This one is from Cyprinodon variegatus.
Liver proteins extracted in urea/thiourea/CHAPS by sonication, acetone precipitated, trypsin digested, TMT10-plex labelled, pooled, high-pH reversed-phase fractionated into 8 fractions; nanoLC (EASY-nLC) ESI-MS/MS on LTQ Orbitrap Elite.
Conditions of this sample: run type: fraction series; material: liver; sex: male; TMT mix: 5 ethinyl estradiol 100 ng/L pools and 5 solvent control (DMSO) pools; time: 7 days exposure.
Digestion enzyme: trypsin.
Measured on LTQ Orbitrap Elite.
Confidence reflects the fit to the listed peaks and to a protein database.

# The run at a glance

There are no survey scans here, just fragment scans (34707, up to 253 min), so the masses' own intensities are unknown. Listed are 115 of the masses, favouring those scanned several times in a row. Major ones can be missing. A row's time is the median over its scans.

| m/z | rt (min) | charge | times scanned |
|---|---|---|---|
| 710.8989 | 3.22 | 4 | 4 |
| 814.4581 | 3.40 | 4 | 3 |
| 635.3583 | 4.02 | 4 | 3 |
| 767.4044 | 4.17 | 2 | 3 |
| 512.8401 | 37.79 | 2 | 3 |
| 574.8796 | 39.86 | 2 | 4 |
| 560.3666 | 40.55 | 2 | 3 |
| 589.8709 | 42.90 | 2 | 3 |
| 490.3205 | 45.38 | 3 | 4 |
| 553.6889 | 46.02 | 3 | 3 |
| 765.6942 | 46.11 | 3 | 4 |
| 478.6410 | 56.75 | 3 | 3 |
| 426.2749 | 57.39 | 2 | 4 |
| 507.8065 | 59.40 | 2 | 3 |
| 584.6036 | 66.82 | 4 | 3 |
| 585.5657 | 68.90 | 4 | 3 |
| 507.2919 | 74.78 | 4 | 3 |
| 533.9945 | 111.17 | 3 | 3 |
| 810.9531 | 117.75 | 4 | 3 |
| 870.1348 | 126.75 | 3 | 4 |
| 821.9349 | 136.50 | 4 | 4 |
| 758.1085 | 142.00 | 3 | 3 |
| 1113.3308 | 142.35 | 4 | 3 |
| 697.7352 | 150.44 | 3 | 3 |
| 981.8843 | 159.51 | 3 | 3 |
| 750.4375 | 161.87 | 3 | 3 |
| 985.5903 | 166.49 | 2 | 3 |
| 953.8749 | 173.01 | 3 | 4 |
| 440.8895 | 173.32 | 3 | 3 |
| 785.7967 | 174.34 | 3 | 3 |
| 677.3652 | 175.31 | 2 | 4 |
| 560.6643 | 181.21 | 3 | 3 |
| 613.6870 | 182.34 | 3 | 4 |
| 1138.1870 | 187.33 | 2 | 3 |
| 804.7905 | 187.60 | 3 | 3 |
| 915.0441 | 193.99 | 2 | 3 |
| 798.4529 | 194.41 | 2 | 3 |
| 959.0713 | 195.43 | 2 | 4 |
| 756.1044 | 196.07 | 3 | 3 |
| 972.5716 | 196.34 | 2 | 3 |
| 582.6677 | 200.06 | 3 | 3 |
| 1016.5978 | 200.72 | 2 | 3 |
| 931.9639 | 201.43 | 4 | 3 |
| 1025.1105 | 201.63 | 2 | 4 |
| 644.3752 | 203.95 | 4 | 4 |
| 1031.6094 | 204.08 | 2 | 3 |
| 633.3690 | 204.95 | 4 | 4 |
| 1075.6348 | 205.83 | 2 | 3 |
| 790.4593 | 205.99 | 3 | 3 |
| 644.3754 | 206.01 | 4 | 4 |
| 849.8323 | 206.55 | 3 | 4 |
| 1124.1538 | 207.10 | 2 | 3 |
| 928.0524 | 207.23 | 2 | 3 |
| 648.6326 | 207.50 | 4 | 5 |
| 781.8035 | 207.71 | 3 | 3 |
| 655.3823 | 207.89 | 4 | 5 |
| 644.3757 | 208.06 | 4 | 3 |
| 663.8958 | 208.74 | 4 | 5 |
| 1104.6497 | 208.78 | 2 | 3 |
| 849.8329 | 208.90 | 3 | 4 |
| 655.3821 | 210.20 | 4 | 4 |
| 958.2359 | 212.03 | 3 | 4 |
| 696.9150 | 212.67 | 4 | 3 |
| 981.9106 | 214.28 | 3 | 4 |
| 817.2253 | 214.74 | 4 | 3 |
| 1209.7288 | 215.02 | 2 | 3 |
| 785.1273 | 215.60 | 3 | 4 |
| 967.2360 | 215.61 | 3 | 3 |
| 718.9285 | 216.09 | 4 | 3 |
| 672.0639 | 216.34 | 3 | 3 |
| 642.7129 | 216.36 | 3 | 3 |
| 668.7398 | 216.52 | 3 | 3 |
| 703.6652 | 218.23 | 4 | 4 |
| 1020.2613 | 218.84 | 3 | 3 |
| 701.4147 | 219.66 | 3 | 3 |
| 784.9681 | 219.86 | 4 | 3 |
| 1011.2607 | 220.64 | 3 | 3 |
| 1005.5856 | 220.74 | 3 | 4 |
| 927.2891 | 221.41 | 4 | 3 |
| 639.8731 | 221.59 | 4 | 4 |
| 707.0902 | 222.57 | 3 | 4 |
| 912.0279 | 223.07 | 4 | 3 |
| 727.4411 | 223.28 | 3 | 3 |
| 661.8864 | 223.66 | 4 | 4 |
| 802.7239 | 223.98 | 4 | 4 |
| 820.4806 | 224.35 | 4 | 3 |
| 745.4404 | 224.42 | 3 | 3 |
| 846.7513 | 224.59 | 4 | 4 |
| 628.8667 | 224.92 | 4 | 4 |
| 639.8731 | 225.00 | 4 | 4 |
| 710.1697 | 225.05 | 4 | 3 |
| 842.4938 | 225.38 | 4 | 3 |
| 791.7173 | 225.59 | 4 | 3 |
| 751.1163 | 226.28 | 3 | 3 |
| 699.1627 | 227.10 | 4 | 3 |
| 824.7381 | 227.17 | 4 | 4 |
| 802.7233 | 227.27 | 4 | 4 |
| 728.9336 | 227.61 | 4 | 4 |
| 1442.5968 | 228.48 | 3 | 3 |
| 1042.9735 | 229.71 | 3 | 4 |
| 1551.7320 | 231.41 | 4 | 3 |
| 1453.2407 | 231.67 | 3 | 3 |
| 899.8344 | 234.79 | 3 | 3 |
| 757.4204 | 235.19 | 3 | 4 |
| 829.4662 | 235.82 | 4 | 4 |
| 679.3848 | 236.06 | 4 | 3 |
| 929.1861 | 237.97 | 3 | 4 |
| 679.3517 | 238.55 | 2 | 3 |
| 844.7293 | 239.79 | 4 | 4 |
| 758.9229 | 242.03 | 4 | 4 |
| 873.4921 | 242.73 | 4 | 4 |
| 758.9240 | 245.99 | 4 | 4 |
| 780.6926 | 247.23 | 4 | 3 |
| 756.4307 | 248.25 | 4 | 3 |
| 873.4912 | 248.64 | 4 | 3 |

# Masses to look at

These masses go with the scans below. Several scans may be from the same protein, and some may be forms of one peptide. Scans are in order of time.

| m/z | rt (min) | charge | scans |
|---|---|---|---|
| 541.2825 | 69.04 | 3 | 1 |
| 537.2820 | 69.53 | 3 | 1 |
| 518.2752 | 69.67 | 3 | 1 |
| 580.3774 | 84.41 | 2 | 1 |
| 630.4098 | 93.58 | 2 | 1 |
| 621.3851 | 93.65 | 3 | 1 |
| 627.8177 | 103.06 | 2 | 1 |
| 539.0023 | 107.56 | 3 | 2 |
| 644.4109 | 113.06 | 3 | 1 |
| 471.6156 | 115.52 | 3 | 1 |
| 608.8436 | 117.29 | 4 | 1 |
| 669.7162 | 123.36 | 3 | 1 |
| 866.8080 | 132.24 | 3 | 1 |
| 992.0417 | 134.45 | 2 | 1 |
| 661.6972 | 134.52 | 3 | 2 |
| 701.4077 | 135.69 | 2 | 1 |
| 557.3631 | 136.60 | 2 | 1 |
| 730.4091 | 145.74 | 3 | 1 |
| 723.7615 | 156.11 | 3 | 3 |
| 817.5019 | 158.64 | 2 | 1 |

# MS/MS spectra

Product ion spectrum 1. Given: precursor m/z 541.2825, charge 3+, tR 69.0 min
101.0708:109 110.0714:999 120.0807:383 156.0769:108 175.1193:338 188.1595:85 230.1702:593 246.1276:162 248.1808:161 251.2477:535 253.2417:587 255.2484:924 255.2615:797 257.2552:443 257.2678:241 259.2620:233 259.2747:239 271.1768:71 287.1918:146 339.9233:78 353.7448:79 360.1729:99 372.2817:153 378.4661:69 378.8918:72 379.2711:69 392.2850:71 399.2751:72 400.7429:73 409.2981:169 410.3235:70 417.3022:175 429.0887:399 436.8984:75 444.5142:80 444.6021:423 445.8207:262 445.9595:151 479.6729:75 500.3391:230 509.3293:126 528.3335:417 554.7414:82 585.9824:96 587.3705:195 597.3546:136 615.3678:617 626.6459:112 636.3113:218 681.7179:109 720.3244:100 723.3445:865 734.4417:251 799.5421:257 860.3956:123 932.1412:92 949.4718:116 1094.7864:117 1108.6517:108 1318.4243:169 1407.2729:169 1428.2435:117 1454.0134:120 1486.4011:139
Potential peptides: {"[+229.1629]-GLQSFHSSTC[+57.0215]IR": 0.99}
From: Metalloendopeptidase (A0A3Q2D018)
Explained peaks: 101.07 Imm-Q; 110.07 Imm-H; 120.08 Imm-F; 175.12 y1; 230.17 cleaved tag; 271.18 y2-17; 287.19 b1; 372.28 a2; 500.34 a3; 528.33 b3; 587.37 a4; 597.35 b4-18; 615.37 b4; 636.31 y5; 723.34 y6; 860.40 y7

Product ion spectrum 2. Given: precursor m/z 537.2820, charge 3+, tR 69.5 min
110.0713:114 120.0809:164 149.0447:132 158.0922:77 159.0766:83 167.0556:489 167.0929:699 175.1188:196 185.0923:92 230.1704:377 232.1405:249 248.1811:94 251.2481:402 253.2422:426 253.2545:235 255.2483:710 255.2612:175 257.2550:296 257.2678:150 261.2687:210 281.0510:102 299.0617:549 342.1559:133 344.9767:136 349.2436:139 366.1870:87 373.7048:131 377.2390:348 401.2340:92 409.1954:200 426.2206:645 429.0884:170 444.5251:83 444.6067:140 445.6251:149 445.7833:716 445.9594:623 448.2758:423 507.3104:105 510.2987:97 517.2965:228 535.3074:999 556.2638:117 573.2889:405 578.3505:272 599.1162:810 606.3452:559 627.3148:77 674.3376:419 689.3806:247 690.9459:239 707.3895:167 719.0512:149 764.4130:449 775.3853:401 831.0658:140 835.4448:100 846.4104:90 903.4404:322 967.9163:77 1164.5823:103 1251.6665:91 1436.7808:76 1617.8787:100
Potential peptides: {"[+229.1629]-FASATGATTFH[+57.0215]GR": 0.90}
From: Small ribosomal subunit protein uS2 (RPSA, A0A3Q2CKS0)
Explained peaks: 110.07 Imm-H; 120.08 Imm-F; 158.09 y1-17; 159.08 internal-AS; 175.12 y1; 230.17 cleaved tag; 232.14 y2; 342.16 internal-FH[+57.0215]; 349.24 a1; 377.24 b1; 409.20 y3-17; 426.22 y3; 448.28 b2; 507.31 a3; 517.30 b3-18; 535.31 b3; 556.26 y4-17; 573.29 y4; 578.35 a4; 606.35 b4; 674.34 y5; 689.38 b5-18; 707.39 b5; 764.41 b6; 775.39 y6; 835.44 b7; 903.44 y8

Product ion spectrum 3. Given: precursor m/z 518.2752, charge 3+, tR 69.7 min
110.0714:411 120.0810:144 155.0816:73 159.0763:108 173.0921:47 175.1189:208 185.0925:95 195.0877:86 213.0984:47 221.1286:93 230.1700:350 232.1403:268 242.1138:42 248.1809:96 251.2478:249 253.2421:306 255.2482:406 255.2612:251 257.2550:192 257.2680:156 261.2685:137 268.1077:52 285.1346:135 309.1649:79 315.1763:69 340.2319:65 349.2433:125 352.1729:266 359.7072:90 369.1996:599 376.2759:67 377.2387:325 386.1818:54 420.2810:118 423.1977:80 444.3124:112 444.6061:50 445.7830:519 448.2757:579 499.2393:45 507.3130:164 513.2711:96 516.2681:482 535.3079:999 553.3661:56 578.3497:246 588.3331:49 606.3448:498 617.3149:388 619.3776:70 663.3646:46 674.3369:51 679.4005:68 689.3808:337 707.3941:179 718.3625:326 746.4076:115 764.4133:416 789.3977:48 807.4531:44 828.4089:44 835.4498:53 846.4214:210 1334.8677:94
Compared with scan 2, the neutral mass is about 57.02 Da lighter. Recurring here: scan 2's b2, b3, b4, b5, b6, b7, y1 and y2. Moved by the same mass: that scan's y3 to 369.20, y4 to 516.27, y5 to 617.31, y6 to 718.36, y8 to 846.42.
Potential peptides: {"[+229.1629]-FASATGATTFHGR": 0.99}
From: Small ribosomal subunit protein uS2 (RPSA, A0A3Q2CKS0)
Explained peaks: 110.07 Imm-H; 120.08 Imm-F; 155.08 internal-AT-18; 159.08 internal-AS; 173.09 internal-AT; 175.12 y1; 195.09 internal-HG; 230.17 cleaved tag; 232.14 y2; 285.13 internal-FH; 309.16 y5^2; 349.24 a1; 352.17 y3-17; 369.20 y3; 377.24 b1; 386.18 internal-TFH; 420.28 a2; 448.28 b2; 499.24 y4-17; 507.31 a3; 516.27 y4; 535.31 b3; 578.35 a4; 588.33 b4-18; 606.34 b4; 617.31 y5; 679.40 a5; 689.38 b5-18; 707.39 b5; 718.36 y6; 746.41 b6-18; 764.41 b6; 789.40 y7; 807.45 a7; 828.41 y8-18; 835.45 b7; 846.42 y8

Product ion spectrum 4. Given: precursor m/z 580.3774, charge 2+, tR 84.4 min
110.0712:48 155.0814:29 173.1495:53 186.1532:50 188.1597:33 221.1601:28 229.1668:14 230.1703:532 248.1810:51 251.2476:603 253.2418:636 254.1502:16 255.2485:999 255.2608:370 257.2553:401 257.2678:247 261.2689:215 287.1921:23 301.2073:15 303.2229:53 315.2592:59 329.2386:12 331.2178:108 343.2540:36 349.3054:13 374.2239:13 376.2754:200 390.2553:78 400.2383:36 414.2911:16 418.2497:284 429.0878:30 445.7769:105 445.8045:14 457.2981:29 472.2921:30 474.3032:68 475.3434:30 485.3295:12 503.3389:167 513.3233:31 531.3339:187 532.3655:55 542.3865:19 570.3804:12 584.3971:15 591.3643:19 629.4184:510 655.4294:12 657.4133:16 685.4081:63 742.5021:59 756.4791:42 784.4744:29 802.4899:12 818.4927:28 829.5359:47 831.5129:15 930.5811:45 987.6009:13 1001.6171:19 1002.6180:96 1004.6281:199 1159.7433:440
Potential peptides: {"[+229.1629]-TSLPGVK[+229.1629]": 0.98}
From: Elongation factor 1-beta (A0A3Q2EGB0)
Explained peaks: 230.17 cleaved tag; 254.15 internal-PGV; 303.22 a1; 331.22 b1; 376.28 y1; 390.26 a2; 400.24 b2-18; 418.25 b2; 475.34 y2; 503.34 a3; 513.32 b3-18; 531.33 b3; 532.37 y3; 629.42 y4; 657.41 a5; 685.41 b5; 742.50 y5; 756.48 a6; 784.47 b6; 829.54 y6; 1159.74 p

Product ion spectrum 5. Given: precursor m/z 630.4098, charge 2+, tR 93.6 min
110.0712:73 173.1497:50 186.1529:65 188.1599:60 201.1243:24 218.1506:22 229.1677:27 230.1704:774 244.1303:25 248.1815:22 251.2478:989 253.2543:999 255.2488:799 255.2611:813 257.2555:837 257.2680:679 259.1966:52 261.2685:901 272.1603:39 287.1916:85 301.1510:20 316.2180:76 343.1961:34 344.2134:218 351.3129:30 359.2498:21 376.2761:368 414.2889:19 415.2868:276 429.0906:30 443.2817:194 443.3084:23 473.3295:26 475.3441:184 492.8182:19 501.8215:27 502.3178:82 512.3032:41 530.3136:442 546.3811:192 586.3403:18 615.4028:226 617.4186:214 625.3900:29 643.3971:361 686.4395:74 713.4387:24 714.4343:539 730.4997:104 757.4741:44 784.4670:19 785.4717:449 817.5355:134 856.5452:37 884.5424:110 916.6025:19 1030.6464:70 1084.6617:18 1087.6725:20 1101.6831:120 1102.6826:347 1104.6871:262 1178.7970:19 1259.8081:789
Potential peptides: {"[+229.1629]-GGVSLAAVK[+229.1629]": 0.99}
From: Si:ch211-103n10.5 (A0A3Q2CTK4)
Explained peaks: 230.17 cleaved tag; 244.13 internal-GVS; 259.20 a1; 272.16 internal-SLA; 287.19 b1; 316.22 a2; 343.20 internal-SLAA; 344.21 b2; 359.25 y1-17; 376.28 y1; 415.29 a3; 443.28 b3; 475.34 y2; 502.32 a4; 512.30 b4-18; 530.31 b4; 546.38 y3; 615.40 a5; 617.42 y4; 625.39 b5-18; 643.40 b5; 686.44 a6; 714.43 b6; 730.50 y5; 757.47 a7; 785.47 b7; 817.54 y6; 856.55 a8; 884.54 b8; 916.60 y7; 1259.81 p

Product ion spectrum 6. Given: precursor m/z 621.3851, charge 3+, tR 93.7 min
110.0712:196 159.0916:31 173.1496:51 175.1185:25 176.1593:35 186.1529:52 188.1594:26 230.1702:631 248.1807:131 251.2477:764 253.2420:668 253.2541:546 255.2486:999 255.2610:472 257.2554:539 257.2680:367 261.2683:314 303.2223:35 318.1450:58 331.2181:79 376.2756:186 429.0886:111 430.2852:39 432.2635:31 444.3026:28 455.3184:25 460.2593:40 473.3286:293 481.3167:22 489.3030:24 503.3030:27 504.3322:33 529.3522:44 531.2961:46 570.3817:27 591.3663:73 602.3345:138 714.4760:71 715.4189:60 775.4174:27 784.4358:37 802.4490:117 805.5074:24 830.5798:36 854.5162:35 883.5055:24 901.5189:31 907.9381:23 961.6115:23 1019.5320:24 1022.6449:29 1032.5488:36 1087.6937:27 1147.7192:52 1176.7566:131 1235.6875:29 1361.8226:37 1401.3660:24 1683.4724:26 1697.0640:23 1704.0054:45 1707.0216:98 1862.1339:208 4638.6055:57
Potential peptides: {"[+229.1629]-TEAAISVMK[+229.1629]PK[+229.1629]": 0.99}
From: Zinc finger protein 185-like (A0A3Q2GQT5)
Explained peaks: 230.17 cleaved tag; 303.22 a1; 331.22 b1; 376.28 y1; 432.26 a2; 455.32 y2-18; 460.26 b2; 473.33 y2; 481.32 y4^2; 503.30 a3; 531.30 b3; 602.33 b4; 715.42 b5; 784.44 b6-18; 802.45 b6; 830.58 y3; 883.51 b7-18; 901.52 b7; 1032.55 b8; 1147.72 y6; 1862.13 p

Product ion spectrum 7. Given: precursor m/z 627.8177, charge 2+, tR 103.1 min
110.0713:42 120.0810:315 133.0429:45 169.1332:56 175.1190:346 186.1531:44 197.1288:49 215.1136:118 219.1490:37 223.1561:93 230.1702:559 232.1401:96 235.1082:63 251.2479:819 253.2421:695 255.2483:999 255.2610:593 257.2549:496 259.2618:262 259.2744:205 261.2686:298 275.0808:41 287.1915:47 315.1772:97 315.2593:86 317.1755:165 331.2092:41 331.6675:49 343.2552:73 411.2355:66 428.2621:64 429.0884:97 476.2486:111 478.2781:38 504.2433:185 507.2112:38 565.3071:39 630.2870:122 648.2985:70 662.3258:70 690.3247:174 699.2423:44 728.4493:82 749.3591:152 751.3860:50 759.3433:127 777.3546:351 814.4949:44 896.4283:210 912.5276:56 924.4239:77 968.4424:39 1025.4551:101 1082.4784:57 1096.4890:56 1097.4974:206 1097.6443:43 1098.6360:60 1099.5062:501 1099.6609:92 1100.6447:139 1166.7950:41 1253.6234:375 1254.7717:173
Potential peptides: {"[+229.1629]-GGC[+57.0215]WSFVGR": 0.99}
From: Metalloendopeptidase (A0A3Q2D018)
Explained peaks: 120.08 Imm-F; 133.04 Imm-C(cam); 175.12 y1; 215.11 y2-17; 230.17 cleaved tag; 232.14 y2; 287.19 b1; 331.21 y3; 476.25 a3; 478.28 y4; 504.24 b3; 565.31 y5; 662.33 a4; 690.32 b4; 749.36 a5; 751.39 y6; 759.34 b5-18; 777.35 b5; 896.43 a6; 924.42 b6; 968.44 y8

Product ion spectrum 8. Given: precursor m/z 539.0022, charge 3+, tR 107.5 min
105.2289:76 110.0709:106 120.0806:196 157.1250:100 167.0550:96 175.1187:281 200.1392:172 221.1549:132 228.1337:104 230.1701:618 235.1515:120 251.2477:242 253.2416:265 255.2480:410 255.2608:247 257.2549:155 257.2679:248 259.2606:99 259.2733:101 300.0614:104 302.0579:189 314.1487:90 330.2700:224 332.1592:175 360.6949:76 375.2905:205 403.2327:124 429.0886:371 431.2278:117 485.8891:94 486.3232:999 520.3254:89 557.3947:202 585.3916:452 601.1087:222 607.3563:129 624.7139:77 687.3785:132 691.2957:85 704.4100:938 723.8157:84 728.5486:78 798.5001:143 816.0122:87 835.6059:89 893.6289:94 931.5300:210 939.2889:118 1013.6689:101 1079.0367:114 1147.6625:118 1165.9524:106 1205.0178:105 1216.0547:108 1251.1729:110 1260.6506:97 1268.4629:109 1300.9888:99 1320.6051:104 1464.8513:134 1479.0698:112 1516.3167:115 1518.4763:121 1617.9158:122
Potential peptides: {"K[+229.1629]QVVNIPSFVVR": 0.98}
From: Small ribosomal subunit protein uS4 (A0A3Q2FMP9)
Explained peaks: 120.08 Imm-F; 175.12 y1; 230.17 cleaved tag; 235.15 b2-17^2; 314.15 internal-PSF-18; 330.27 a1; 332.16 internal-PSF; 431.23 internal-PSFV; 486.32 b2; 520.33 y4; 557.39 a3; 585.39 b3; 607.36 y5; 687.38 y6-17; 704.41 y6; 798.50 b5; 931.53 y8

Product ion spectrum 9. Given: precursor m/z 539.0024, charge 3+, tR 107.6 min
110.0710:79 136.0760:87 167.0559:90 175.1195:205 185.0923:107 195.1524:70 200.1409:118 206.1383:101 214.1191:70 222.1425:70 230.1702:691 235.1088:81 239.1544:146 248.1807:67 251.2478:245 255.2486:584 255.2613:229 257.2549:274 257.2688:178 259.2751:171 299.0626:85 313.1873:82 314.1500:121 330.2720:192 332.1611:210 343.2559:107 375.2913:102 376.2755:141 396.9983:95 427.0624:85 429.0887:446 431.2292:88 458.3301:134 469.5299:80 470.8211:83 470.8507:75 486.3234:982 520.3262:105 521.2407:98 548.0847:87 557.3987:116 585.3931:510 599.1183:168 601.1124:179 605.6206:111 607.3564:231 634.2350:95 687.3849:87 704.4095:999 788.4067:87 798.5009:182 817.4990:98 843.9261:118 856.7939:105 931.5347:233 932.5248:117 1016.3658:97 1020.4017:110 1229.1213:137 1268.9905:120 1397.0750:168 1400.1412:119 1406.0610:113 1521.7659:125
Same precursor as scan 8 and at about the same time. Shared peaks include that scan's b2, b3, b5, y1, y4, y5, y6 and y8.
Potential peptides: {"K[+229.1629]QVVNIPSFVVR": 0.98}
From: Small ribosomal subunit protein uS4 (A0A3Q2FMP9)
Explained peaks: 175.12 y1; 230.17 cleaved tag; 313.19 internal-VVN; 314.15 internal-PSF-18; 330.27 a1; 332.16 internal-PSF; 431.23 internal-PSFV; 458.33 a2; 486.32 b2; 520.33 y4; 557.40 a3; 585.39 b3; 607.36 y5; 687.38 y6-17; 704.41 y6; 798.50 b5; 817.50 y7; 931.53 y8

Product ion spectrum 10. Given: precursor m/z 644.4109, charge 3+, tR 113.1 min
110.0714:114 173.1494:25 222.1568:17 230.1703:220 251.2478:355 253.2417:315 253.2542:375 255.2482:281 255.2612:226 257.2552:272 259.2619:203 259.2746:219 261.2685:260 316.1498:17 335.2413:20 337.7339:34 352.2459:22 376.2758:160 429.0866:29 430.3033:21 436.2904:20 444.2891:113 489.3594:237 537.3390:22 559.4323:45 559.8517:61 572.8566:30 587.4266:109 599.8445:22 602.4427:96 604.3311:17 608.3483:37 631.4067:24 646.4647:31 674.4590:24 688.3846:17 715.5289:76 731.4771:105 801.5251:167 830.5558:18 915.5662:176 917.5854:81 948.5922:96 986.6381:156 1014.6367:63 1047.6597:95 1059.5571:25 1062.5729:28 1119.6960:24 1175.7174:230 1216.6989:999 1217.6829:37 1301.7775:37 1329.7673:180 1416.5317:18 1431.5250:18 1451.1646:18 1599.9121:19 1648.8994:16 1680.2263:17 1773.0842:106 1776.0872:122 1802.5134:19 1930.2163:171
Potential peptides: {"[+229.1629]-K[+229.1629]SGPSVSDLILK[+229.1629]": 0.99}
From: Si:ch211-103n10.5 (A0A3Q2CTK4)
Explained peaks: 230.17 cleaved tag; 316.15 internal-SDL; 337.73 b2^2; 376.28 y1; 489.36 y2; 559.43 a1; 587.43 b1; 599.84 b8-18^2; 602.44 y3; 646.46 a2; 674.46 b2; 715.53 y4; 731.48 b3; 830.56 y5; 915.57 b5; 917.59 y6; 986.64 a6; 1014.64 b6; 1216.70 b8; 1301.78 a9; 1329.77 b9

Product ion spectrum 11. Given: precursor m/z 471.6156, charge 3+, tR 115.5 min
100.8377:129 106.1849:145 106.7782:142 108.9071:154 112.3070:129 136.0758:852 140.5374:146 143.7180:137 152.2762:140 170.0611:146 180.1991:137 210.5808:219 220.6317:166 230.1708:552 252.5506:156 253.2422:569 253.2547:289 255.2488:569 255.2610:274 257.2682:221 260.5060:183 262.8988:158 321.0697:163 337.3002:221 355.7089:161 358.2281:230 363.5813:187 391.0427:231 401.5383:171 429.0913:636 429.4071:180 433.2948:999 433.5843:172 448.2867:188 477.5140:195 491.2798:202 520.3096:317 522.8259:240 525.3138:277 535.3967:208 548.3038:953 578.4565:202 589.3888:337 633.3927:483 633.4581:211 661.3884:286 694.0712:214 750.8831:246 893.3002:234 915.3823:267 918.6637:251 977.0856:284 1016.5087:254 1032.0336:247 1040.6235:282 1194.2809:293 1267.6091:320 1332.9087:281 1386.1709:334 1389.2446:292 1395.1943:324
Potential peptides: {"[+229.1629]-GFGGIYGVGK[+229.1629]": 0.98}
From: Aminopeptidase like 1 (A0A3Q2DV42)
Explained peaks: 136.08 Imm-Y; 230.17 cleaved tag; 433.29 y2; 491.28 b3; 520.31 a4; 548.30 b4; 589.39 y4; 633.39 a5; 661.39 b5

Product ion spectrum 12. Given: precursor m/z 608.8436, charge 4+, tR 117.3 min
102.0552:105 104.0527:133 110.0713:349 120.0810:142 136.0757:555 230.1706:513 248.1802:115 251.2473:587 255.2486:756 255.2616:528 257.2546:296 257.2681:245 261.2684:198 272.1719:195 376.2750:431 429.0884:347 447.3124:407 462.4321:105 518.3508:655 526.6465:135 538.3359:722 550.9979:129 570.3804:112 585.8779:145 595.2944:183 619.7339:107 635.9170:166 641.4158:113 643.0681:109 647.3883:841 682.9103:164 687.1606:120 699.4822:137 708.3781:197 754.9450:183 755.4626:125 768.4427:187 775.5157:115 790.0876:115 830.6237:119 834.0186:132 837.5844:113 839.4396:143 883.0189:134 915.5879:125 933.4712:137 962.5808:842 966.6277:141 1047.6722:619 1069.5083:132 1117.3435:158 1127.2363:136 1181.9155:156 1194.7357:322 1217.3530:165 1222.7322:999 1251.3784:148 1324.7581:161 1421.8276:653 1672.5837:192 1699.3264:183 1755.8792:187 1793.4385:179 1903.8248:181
Potential peptides: {"[+229.1629]-K[+229.1629]FNNLFAAGNYSEAAK[+229.1629]": 0.99}
From: Clathrin heavy chain (A0A3Q2D728)
Explained peaks: 102.06 Imm-E; 120.08 Imm-F; 136.08 Imm-Y; 230.17 cleaved tag; 376.28 y1; 447.31 y2; 518.35 y3; 538.34 b5^2; 647.39 y4; 682.91 b8^2; 768.44 b10^2; 962.58 b4; 1194.74 a6; 1222.73 b6; 1421.83 b9
Likely also present: [+229.1629]-LINANMMVLGHEPR/3 at m/z 608.67, with 272.17 y2; 570.38 b3; 595.29 y5; 641.42 b4; 708.38 y6; 755.46 b5

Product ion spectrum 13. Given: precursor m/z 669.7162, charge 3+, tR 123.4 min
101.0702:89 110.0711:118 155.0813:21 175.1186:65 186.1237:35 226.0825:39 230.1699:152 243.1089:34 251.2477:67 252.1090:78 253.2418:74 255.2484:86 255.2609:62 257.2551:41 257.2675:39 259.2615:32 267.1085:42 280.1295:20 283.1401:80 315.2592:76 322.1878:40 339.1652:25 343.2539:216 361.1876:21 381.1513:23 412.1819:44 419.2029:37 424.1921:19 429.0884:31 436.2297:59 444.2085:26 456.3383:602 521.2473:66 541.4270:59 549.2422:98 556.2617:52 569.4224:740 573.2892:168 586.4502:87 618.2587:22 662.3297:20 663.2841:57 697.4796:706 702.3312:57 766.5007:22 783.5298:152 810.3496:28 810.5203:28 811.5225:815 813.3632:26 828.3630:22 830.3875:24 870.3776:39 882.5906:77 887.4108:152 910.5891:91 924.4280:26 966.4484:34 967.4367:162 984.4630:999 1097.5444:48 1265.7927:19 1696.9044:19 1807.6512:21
Potential peptides: {"[+229.1629]-ILLQNVIPGQEHNFR": 0.99}
From: Metalloendopeptidase (A0A3Q2D018)
Explained peaks: 101.07 Imm-Q; 110.07 Imm-H; 155.08 internal-PG; 175.12 y1; 230.17 cleaved tag; 243.11 internal-QN; 252.11 internal-HN; 267.11 internal-EH; 283.14 internal-PGQ; 315.26 a1; 322.19 y2; 343.25 b1; 381.15 internal-EHN; 412.18 internal-PGQE; 419.20 y3-17; 436.23 y3; 444.21 y7^2; 456.34 b2; 541.43 a3; 549.24 internal-PGQEH; 556.26 y4-17; 569.42 b3; 573.29 y4; 663.28 internal-PGQEHN; 697.48 b4; 702.33 y5; 783.53 a5; 811.52 b5; 813.36 y6-17; 830.39 y6; 870.38 y7-17; 882.59 a6; 887.41 y7; 910.59 b6; 966.45 y8-18; 967.44 y8-17; 984.46 y8; 1097.54 y9

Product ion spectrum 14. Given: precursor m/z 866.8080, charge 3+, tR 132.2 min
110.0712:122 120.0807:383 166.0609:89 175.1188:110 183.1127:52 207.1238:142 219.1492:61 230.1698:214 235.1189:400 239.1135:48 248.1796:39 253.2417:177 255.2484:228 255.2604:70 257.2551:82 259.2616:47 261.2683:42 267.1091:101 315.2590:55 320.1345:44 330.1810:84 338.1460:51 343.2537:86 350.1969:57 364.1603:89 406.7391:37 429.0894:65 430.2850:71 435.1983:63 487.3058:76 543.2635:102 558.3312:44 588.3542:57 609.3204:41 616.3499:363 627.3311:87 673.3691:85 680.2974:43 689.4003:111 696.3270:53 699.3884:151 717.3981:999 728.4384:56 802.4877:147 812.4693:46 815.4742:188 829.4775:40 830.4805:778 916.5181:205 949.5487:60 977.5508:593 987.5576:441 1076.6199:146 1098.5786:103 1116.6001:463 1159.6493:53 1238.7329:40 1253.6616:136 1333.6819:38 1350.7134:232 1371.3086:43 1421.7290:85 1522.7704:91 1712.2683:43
Potential peptides: {"[+229.1629]-ISGETIFVTAPHEATSGIIGVNR": 0.99}
From: Clathrin heavy chain (A0A3Q2D728)
Explained peaks: 110.07 Imm-H; 120.08 Imm-F; 175.12 y1; 207.12 internal-PH-28; 230.17 cleaved tag; 235.12 internal-PH; 239.11 internal-HE-28; 267.11 internal-HE; 315.26 a1; 320.13 internal-HEA-18; 338.15 internal-HEA; 343.25 b1; 364.16 internal-PHE; 430.29 b2; 435.20 internal-APHE; 487.31 b3; 558.33 y5; 588.35 a4; 616.35 b4; 627.33 y12^2; 689.40 a5; 699.39 b5-18; 717.40 b5; 728.44 y7; 802.49 a6; 812.47 b6-18; 815.47 y8; 830.48 b6; 916.52 y9; 949.55 a7; 977.55 b7; 987.56 y10; 1076.62 b8; 1098.58 y11-18; 1116.60 y11; 1159.65 b9-18; 1253.66 y12; 1333.68 y13-17; 1350.71 y13

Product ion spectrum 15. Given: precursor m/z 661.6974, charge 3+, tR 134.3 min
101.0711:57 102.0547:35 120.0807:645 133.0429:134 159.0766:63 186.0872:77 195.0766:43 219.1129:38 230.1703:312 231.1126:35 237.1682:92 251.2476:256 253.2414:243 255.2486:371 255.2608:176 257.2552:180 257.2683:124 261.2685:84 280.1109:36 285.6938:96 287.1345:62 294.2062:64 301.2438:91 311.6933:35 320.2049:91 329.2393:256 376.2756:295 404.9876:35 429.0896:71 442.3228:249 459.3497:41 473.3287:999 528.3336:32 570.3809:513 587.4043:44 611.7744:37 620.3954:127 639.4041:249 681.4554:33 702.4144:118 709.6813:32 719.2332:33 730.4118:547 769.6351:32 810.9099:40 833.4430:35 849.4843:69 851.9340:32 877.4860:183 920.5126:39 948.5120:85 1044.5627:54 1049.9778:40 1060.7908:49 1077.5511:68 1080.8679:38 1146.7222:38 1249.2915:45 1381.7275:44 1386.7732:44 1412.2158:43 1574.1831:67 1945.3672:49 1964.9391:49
Potential peptides: {"[+229.1629]-VIQC[+57.0215]FAETGQFPK[+229.1629]": 0.99}
From: Clathrin heavy chain (A0A3Q2D728)
Explained peaks: 101.07 Imm-Q; 102.05 Imm-E; 120.08 Imm-F; 133.04 Imm-C(cam); 159.08 internal-TG; 186.09 internal-GQ; 219.11 internal-FA; 230.17 cleaved tag; 237.17 y2^2; 287.13 internal-TGQ; 301.24 a1; 329.24 b1; 376.28 y1; 442.32 b2; 473.33 y2; 570.38 b3; 620.40 y3; 702.41 a4; 730.41 b4; 849.48 a5; 877.49 b5; 948.51 b6; 1077.55 b7

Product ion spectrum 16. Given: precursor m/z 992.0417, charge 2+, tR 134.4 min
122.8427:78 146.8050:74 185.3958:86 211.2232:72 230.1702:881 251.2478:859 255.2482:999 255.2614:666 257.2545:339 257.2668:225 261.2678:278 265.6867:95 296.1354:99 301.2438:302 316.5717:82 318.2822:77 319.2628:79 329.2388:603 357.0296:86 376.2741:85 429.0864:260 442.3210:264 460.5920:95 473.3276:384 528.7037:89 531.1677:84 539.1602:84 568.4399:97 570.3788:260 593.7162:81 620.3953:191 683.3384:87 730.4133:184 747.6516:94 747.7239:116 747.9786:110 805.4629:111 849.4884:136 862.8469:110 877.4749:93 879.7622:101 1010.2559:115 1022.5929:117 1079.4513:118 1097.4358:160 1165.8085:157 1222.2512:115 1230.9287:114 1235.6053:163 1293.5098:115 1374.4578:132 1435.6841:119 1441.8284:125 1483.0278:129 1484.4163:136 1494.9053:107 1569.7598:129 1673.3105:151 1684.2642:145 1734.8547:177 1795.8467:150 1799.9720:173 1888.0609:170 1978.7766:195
Same neutral mass as scan 15, at another charge and at about the same time. Recurring here: that scan's b1, b2, b3, b4, b5, y1, y2 and y3.
Potential peptides: {"[+229.1629]-VIQC[+57.0215]FAETGQFPK[+229.1629]": 0.99}
From: Clathrin heavy chain (A0A3Q2D728)
Explained peaks: 230.17 cleaved tag; 301.24 a1; 329.24 b1; 376.27 y1; 442.32 b2; 473.33 y2; 570.38 b3; 620.40 y3; 730.41 b4; 805.46 y5; 877.47 b5

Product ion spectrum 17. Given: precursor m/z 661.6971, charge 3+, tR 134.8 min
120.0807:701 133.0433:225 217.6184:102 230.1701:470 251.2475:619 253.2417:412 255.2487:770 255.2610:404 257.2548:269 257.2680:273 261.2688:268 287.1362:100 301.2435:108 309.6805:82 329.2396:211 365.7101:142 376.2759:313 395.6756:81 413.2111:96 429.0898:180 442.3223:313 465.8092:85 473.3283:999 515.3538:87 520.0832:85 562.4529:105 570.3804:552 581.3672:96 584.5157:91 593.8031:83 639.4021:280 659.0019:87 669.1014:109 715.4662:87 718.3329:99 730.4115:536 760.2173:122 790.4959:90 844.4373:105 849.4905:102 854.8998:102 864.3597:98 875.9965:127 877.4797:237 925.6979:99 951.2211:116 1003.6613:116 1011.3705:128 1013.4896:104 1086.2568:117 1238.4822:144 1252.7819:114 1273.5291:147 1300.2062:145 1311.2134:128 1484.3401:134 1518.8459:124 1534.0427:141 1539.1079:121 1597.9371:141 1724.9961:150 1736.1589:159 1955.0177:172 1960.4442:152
Same neutral mass as scan 16, in a different charge state and at about the same time. Recurring here: scan 16's b1, b2, b3, b4, b5, y1 and y2.
Potential peptides: {"[+229.1629]-VIQC[+57.0215]FAETGQFPK[+229.1629]": 0.99}
From: Clathrin heavy chain (A0A3Q2D728)
Explained peaks: 120.08 Imm-F; 133.04 Imm-C(cam); 230.17 cleaved tag; 287.14 internal-TGQ; 301.24 a1; 329.24 b1; 376.28 y1; 442.32 b2; 473.33 y2; 570.38 b3; 730.41 b4; 849.49 a5; 877.48 b5

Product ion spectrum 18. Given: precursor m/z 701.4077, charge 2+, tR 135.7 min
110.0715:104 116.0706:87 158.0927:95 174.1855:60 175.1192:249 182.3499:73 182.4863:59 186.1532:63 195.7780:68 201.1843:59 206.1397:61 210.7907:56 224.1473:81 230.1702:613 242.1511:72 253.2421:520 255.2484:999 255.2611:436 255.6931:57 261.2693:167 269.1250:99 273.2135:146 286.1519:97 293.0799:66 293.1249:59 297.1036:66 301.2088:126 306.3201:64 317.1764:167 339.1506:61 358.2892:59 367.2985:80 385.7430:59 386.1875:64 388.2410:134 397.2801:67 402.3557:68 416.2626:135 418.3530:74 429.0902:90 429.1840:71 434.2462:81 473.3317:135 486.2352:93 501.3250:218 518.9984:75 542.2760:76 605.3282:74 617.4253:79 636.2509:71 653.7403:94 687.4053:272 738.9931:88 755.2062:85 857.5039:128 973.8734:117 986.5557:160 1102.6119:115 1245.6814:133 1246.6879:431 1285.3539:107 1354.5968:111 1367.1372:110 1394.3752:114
Potential peptides: {"[+229.1629]-ASLWLGELQR": 0.99}
From: Transportin-3 (A0A3Q2DDG5)
Explained peaks: 158.09 y1-17; 175.12 y1; 230.17 cleaved tag; 273.21 a1; 286.15 y2-17; 301.21 b1; 388.24 b2; 416.26 y3; 473.33 a3; 486.24 internal-WLGE; 501.33 b3; 687.41 b4; 857.50 b6; 986.56 b7

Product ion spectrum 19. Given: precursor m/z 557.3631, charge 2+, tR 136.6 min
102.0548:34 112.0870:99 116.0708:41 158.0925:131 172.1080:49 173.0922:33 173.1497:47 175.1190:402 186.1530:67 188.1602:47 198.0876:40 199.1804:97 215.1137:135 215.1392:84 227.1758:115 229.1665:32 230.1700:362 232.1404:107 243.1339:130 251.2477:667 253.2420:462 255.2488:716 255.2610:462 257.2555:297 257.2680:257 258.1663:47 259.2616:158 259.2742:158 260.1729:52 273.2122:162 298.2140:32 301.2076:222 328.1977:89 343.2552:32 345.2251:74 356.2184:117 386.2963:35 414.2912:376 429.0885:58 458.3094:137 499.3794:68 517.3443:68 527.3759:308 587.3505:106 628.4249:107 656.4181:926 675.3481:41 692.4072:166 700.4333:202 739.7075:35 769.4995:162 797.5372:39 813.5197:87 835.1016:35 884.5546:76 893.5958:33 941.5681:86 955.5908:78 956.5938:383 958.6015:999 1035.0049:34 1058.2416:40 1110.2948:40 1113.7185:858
Potential peptides: {"[+229.1629]-ALIEILGR": 0.99}
From: Hydroxyacylglutathione hydrolase, mitochondrial (A0A3Q2DMT0)
Explained peaks: 102.05 Imm-E; 112.09 Imm-R-17; 158.09 y1-17; 175.12 y1; 215.11 y2-17; 230.17 cleaved tag; 232.14 y2; 273.21 a1; 301.21 b1; 328.20 y3-17; 345.23 y3; 356.22 internal-LIE; 386.30 a2; 414.29 b2; 458.31 y4; 499.38 a3; 527.38 b3; 587.35 y5; 628.42 a4; 656.42 b4; 700.43 y6; 769.50 b5; 813.52 y7; 1113.72 p

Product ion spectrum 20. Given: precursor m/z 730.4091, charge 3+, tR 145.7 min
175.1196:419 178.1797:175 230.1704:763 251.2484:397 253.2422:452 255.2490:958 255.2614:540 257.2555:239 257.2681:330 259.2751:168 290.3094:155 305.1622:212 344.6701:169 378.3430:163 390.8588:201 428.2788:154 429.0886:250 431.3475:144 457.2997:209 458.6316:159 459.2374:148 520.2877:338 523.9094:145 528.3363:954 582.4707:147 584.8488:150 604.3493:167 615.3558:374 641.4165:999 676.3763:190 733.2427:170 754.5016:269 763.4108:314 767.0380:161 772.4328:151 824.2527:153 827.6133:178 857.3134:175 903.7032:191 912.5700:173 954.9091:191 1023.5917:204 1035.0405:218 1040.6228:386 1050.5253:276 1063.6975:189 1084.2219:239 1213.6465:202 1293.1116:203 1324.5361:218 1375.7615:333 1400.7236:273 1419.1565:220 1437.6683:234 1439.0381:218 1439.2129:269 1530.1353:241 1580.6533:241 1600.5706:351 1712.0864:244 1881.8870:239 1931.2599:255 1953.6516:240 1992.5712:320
Potential peptides: {"[+229.1629]-NIAIITGAGVSAESGVPTFR": 0.99}
From: NAD-dependent protein deacylase sirtuin-5, mitochondrial (SIRT5, A0A3Q2G5X5)
Explained peaks: 175.12 y1; 230.17 cleaved tag; 305.16 y2-17; 457.30 b2; 520.29 y4; 528.34 b3; 641.42 b4; 676.38 y6; 754.50 b5; 763.41 y7; 912.57 b7; 1023.59 b9-17; 1040.62 b9; 1050.53 y10

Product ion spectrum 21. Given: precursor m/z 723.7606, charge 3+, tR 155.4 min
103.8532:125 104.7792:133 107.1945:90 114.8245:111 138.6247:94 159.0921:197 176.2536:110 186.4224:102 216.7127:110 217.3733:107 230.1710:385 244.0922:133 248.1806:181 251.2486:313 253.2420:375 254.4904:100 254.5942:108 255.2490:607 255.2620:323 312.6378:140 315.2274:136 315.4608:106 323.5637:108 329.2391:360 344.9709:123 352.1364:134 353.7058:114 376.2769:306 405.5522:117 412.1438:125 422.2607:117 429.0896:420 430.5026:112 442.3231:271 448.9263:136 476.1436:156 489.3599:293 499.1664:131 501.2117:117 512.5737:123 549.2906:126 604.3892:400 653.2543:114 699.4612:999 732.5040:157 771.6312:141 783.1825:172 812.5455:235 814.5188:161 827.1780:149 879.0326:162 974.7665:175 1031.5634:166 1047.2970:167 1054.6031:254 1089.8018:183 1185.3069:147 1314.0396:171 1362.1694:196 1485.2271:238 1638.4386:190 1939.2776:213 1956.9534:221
Potential peptides: {"[+229.1629]-VIVTGLPPTGSWQDLK[+229.1629]": 0.90}
From: Serine/arginine-rich splicing factor 9 (A0A3Q2EHH1)
Explained peaks: 159.09 Imm-W; 230.17 cleaved tag; 329.24 b1; 376.28 y1; 442.32 b2; 489.36 y2; 604.39 y3; 699.46 b5; 812.55 b6

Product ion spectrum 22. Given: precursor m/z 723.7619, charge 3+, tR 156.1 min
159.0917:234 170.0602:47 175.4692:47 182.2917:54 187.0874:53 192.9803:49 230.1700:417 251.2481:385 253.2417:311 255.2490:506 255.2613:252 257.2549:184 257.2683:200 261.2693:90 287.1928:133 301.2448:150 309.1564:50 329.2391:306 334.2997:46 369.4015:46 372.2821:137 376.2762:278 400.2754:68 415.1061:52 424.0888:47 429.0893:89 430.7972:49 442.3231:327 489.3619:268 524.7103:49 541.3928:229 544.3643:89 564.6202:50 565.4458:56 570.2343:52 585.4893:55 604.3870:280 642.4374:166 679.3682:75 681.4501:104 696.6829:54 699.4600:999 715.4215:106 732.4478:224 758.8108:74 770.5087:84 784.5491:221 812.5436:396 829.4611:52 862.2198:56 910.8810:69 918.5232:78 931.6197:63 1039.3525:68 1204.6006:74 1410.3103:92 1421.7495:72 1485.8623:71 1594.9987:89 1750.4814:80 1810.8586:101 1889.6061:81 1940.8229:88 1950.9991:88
Same precursor as scan 21. The peaks in common include that scan's b1, b2, b5, b6, y1, y2 and y3.
Potential peptides: {"[+229.1629]-VIVTGLPPTGSWQDLK[+229.1629]": 0.99}
From: Serine/arginine-rich splicing factor 9 (A0A3Q2EHH1)
Explained peaks: 159.09 Imm-W; 230.17 cleaved tag; 301.24 a1; 329.24 b1; 376.28 y1; 442.32 b2; 489.36 y2; 541.39 b3; 604.39 y3; 642.44 b4; 679.37 y10^2; 681.45 b5-18; 699.46 b5; 715.42 y4-17; 732.45 y4; 784.55 a6; 812.54 b6; 918.52 y5

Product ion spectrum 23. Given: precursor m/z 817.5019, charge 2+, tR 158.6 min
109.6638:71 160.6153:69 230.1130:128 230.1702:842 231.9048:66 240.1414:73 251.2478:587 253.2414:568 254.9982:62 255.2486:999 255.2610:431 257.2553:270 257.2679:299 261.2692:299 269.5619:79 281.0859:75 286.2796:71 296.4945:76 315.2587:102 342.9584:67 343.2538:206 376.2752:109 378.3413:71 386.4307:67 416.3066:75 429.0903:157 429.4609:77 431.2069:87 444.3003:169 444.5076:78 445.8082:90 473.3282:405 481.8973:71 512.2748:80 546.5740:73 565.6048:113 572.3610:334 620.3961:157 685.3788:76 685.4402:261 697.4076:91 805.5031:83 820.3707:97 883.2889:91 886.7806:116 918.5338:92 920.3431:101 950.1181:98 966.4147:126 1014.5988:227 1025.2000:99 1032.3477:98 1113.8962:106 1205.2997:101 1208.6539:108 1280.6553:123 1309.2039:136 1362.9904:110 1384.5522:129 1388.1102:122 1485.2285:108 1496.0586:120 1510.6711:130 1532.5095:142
Potential peptides: {"[+229.1629]-LTQILTDFPK[+229.1629]": 0.99}
From: Nucleolar GTP-binding protein 1 (A0A3Q2DXQ7)
Explained peaks: 230.17 cleaved tag; 315.26 a1; 343.25 b1; 376.28 y1; 416.31 a2; 444.30 b2; 473.33 y2; 572.36 b3; 620.40 y3; 685.44 b4; 1014.60 b7

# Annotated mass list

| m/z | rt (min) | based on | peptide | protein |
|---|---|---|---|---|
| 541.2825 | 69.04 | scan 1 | [+229.1629]-GLQSFHSSTC[+57.0215]IR | Metalloendopeptidase (A0A3Q2D018) |
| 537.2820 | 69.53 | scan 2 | [+229.1629]-FASATGATTFH[+57.0215]GR | RPSA |
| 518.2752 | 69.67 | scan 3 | [+229.1629]-FASATGATTFHGR | RPSA |
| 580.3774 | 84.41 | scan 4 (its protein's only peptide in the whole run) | [+229.1629]-TSLPGVK[+229.1629] | Elongation factor 1-beta (A0A3Q2EGB0) (rests on one peptide) |
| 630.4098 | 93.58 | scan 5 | [+229.1629]-GGVSLAAVK[+229.1629] | Si:ch211-103n10.5 (A0A3Q2CTK4) |
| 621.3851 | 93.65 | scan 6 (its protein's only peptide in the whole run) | [+229.1629]-TEAAISVMK[+229.1629]PK[+229.1629] | Zinc finger protein 185-like (A0A3Q2GQT5) (rests on one peptide) |
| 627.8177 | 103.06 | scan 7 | [+229.1629]-GGC[+57.0215]WSFVGR | Metalloendopeptidase (A0A3Q2D018) |
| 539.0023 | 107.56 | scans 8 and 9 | K[+229.1629]QVVNIPSFVVR | Small ribosomal subunit protein uS4 (A0A3Q2FMP9) |
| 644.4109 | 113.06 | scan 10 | [+229.1629]-K[+229.1629]SGPSVSDLILK[+229.1629] | Si:ch211-103n10.5 (A0A3Q2CTK4) |
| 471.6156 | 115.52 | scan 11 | [+229.1629]-GFGGIYGVGK[+229.1629] | Aminopeptidase like 1 (A0A3Q2DV42) |
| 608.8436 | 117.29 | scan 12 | [+229.1629]-K[+229.1629]FNNLFAAGNYSEAAK[+229.1629] | Clathrin heavy chain (A0A3Q2D728) |
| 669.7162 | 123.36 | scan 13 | [+229.1629]-ILLQNVIPGQEHNFR | Metalloendopeptidase (A0A3Q2D018) |
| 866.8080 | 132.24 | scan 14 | [+229.1629]-ISGETIFVTAPHEATSGIIGVNR | Clathrin heavy chain (A0A3Q2D728) |
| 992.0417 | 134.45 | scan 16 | [+229.1629]-VIQC[+57.0215]FAETGQFPK[+229.1629] | Clathrin heavy chain (A0A3Q2D728) |
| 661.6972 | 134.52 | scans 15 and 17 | [+229.1629]-VIQC[+57.0215]FAETGQFPK[+229.1629] | Clathrin heavy chain (A0A3Q2D728) |
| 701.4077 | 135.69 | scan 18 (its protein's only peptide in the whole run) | [+229.1629]-ASLWLGELQR | Transportin-3 (A0A3Q2DDG5) (rests on one peptide) |
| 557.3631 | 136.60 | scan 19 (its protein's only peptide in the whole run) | [+229.1629]-ALIEILGR | Hydroxyacylglutathione hydrolase, mitochondrial (A0A3Q2DMT0) (rests on one peptide) |
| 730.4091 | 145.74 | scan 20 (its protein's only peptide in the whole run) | [+229.1629]-NIAIITGAGVSAESGVPTFR | SIRT5 (rests on one peptide) |
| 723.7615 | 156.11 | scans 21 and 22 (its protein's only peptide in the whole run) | [+229.1629]-VIVTGLPPTGSWQDLK[+229.1629] | Serine/arginine-rich splicing factor 9 (A0A3Q2EHH1) (rests on one peptide) |
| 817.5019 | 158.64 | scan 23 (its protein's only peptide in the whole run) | [+229.1629]-LTQILTDFPK[+229.1629] | Nucleolar GTP-binding protein 1 (A0A3Q2DXQ7) (rests on one peptide) |

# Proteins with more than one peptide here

- Scans 1, 7 and 13: 3 peptides of Metalloendopeptidase (A0A3Q2D018). These scans cover residues 111-122, 139-147 and 192-206 of its 285 residues.
- Scans 5 and 10: 2 peptides of Si:ch211-103n10.5 (A0A3Q2CTK4). These scans cover residues 23-34 and 43-51 of its 113 residues.
- Scans 12, 14, 15, 16 and 17: 3 peptides of Clathrin heavy chain (A0A3Q2D728). These scans cover residues 299-321, 368-383 and 489-501 of its 1679 residues.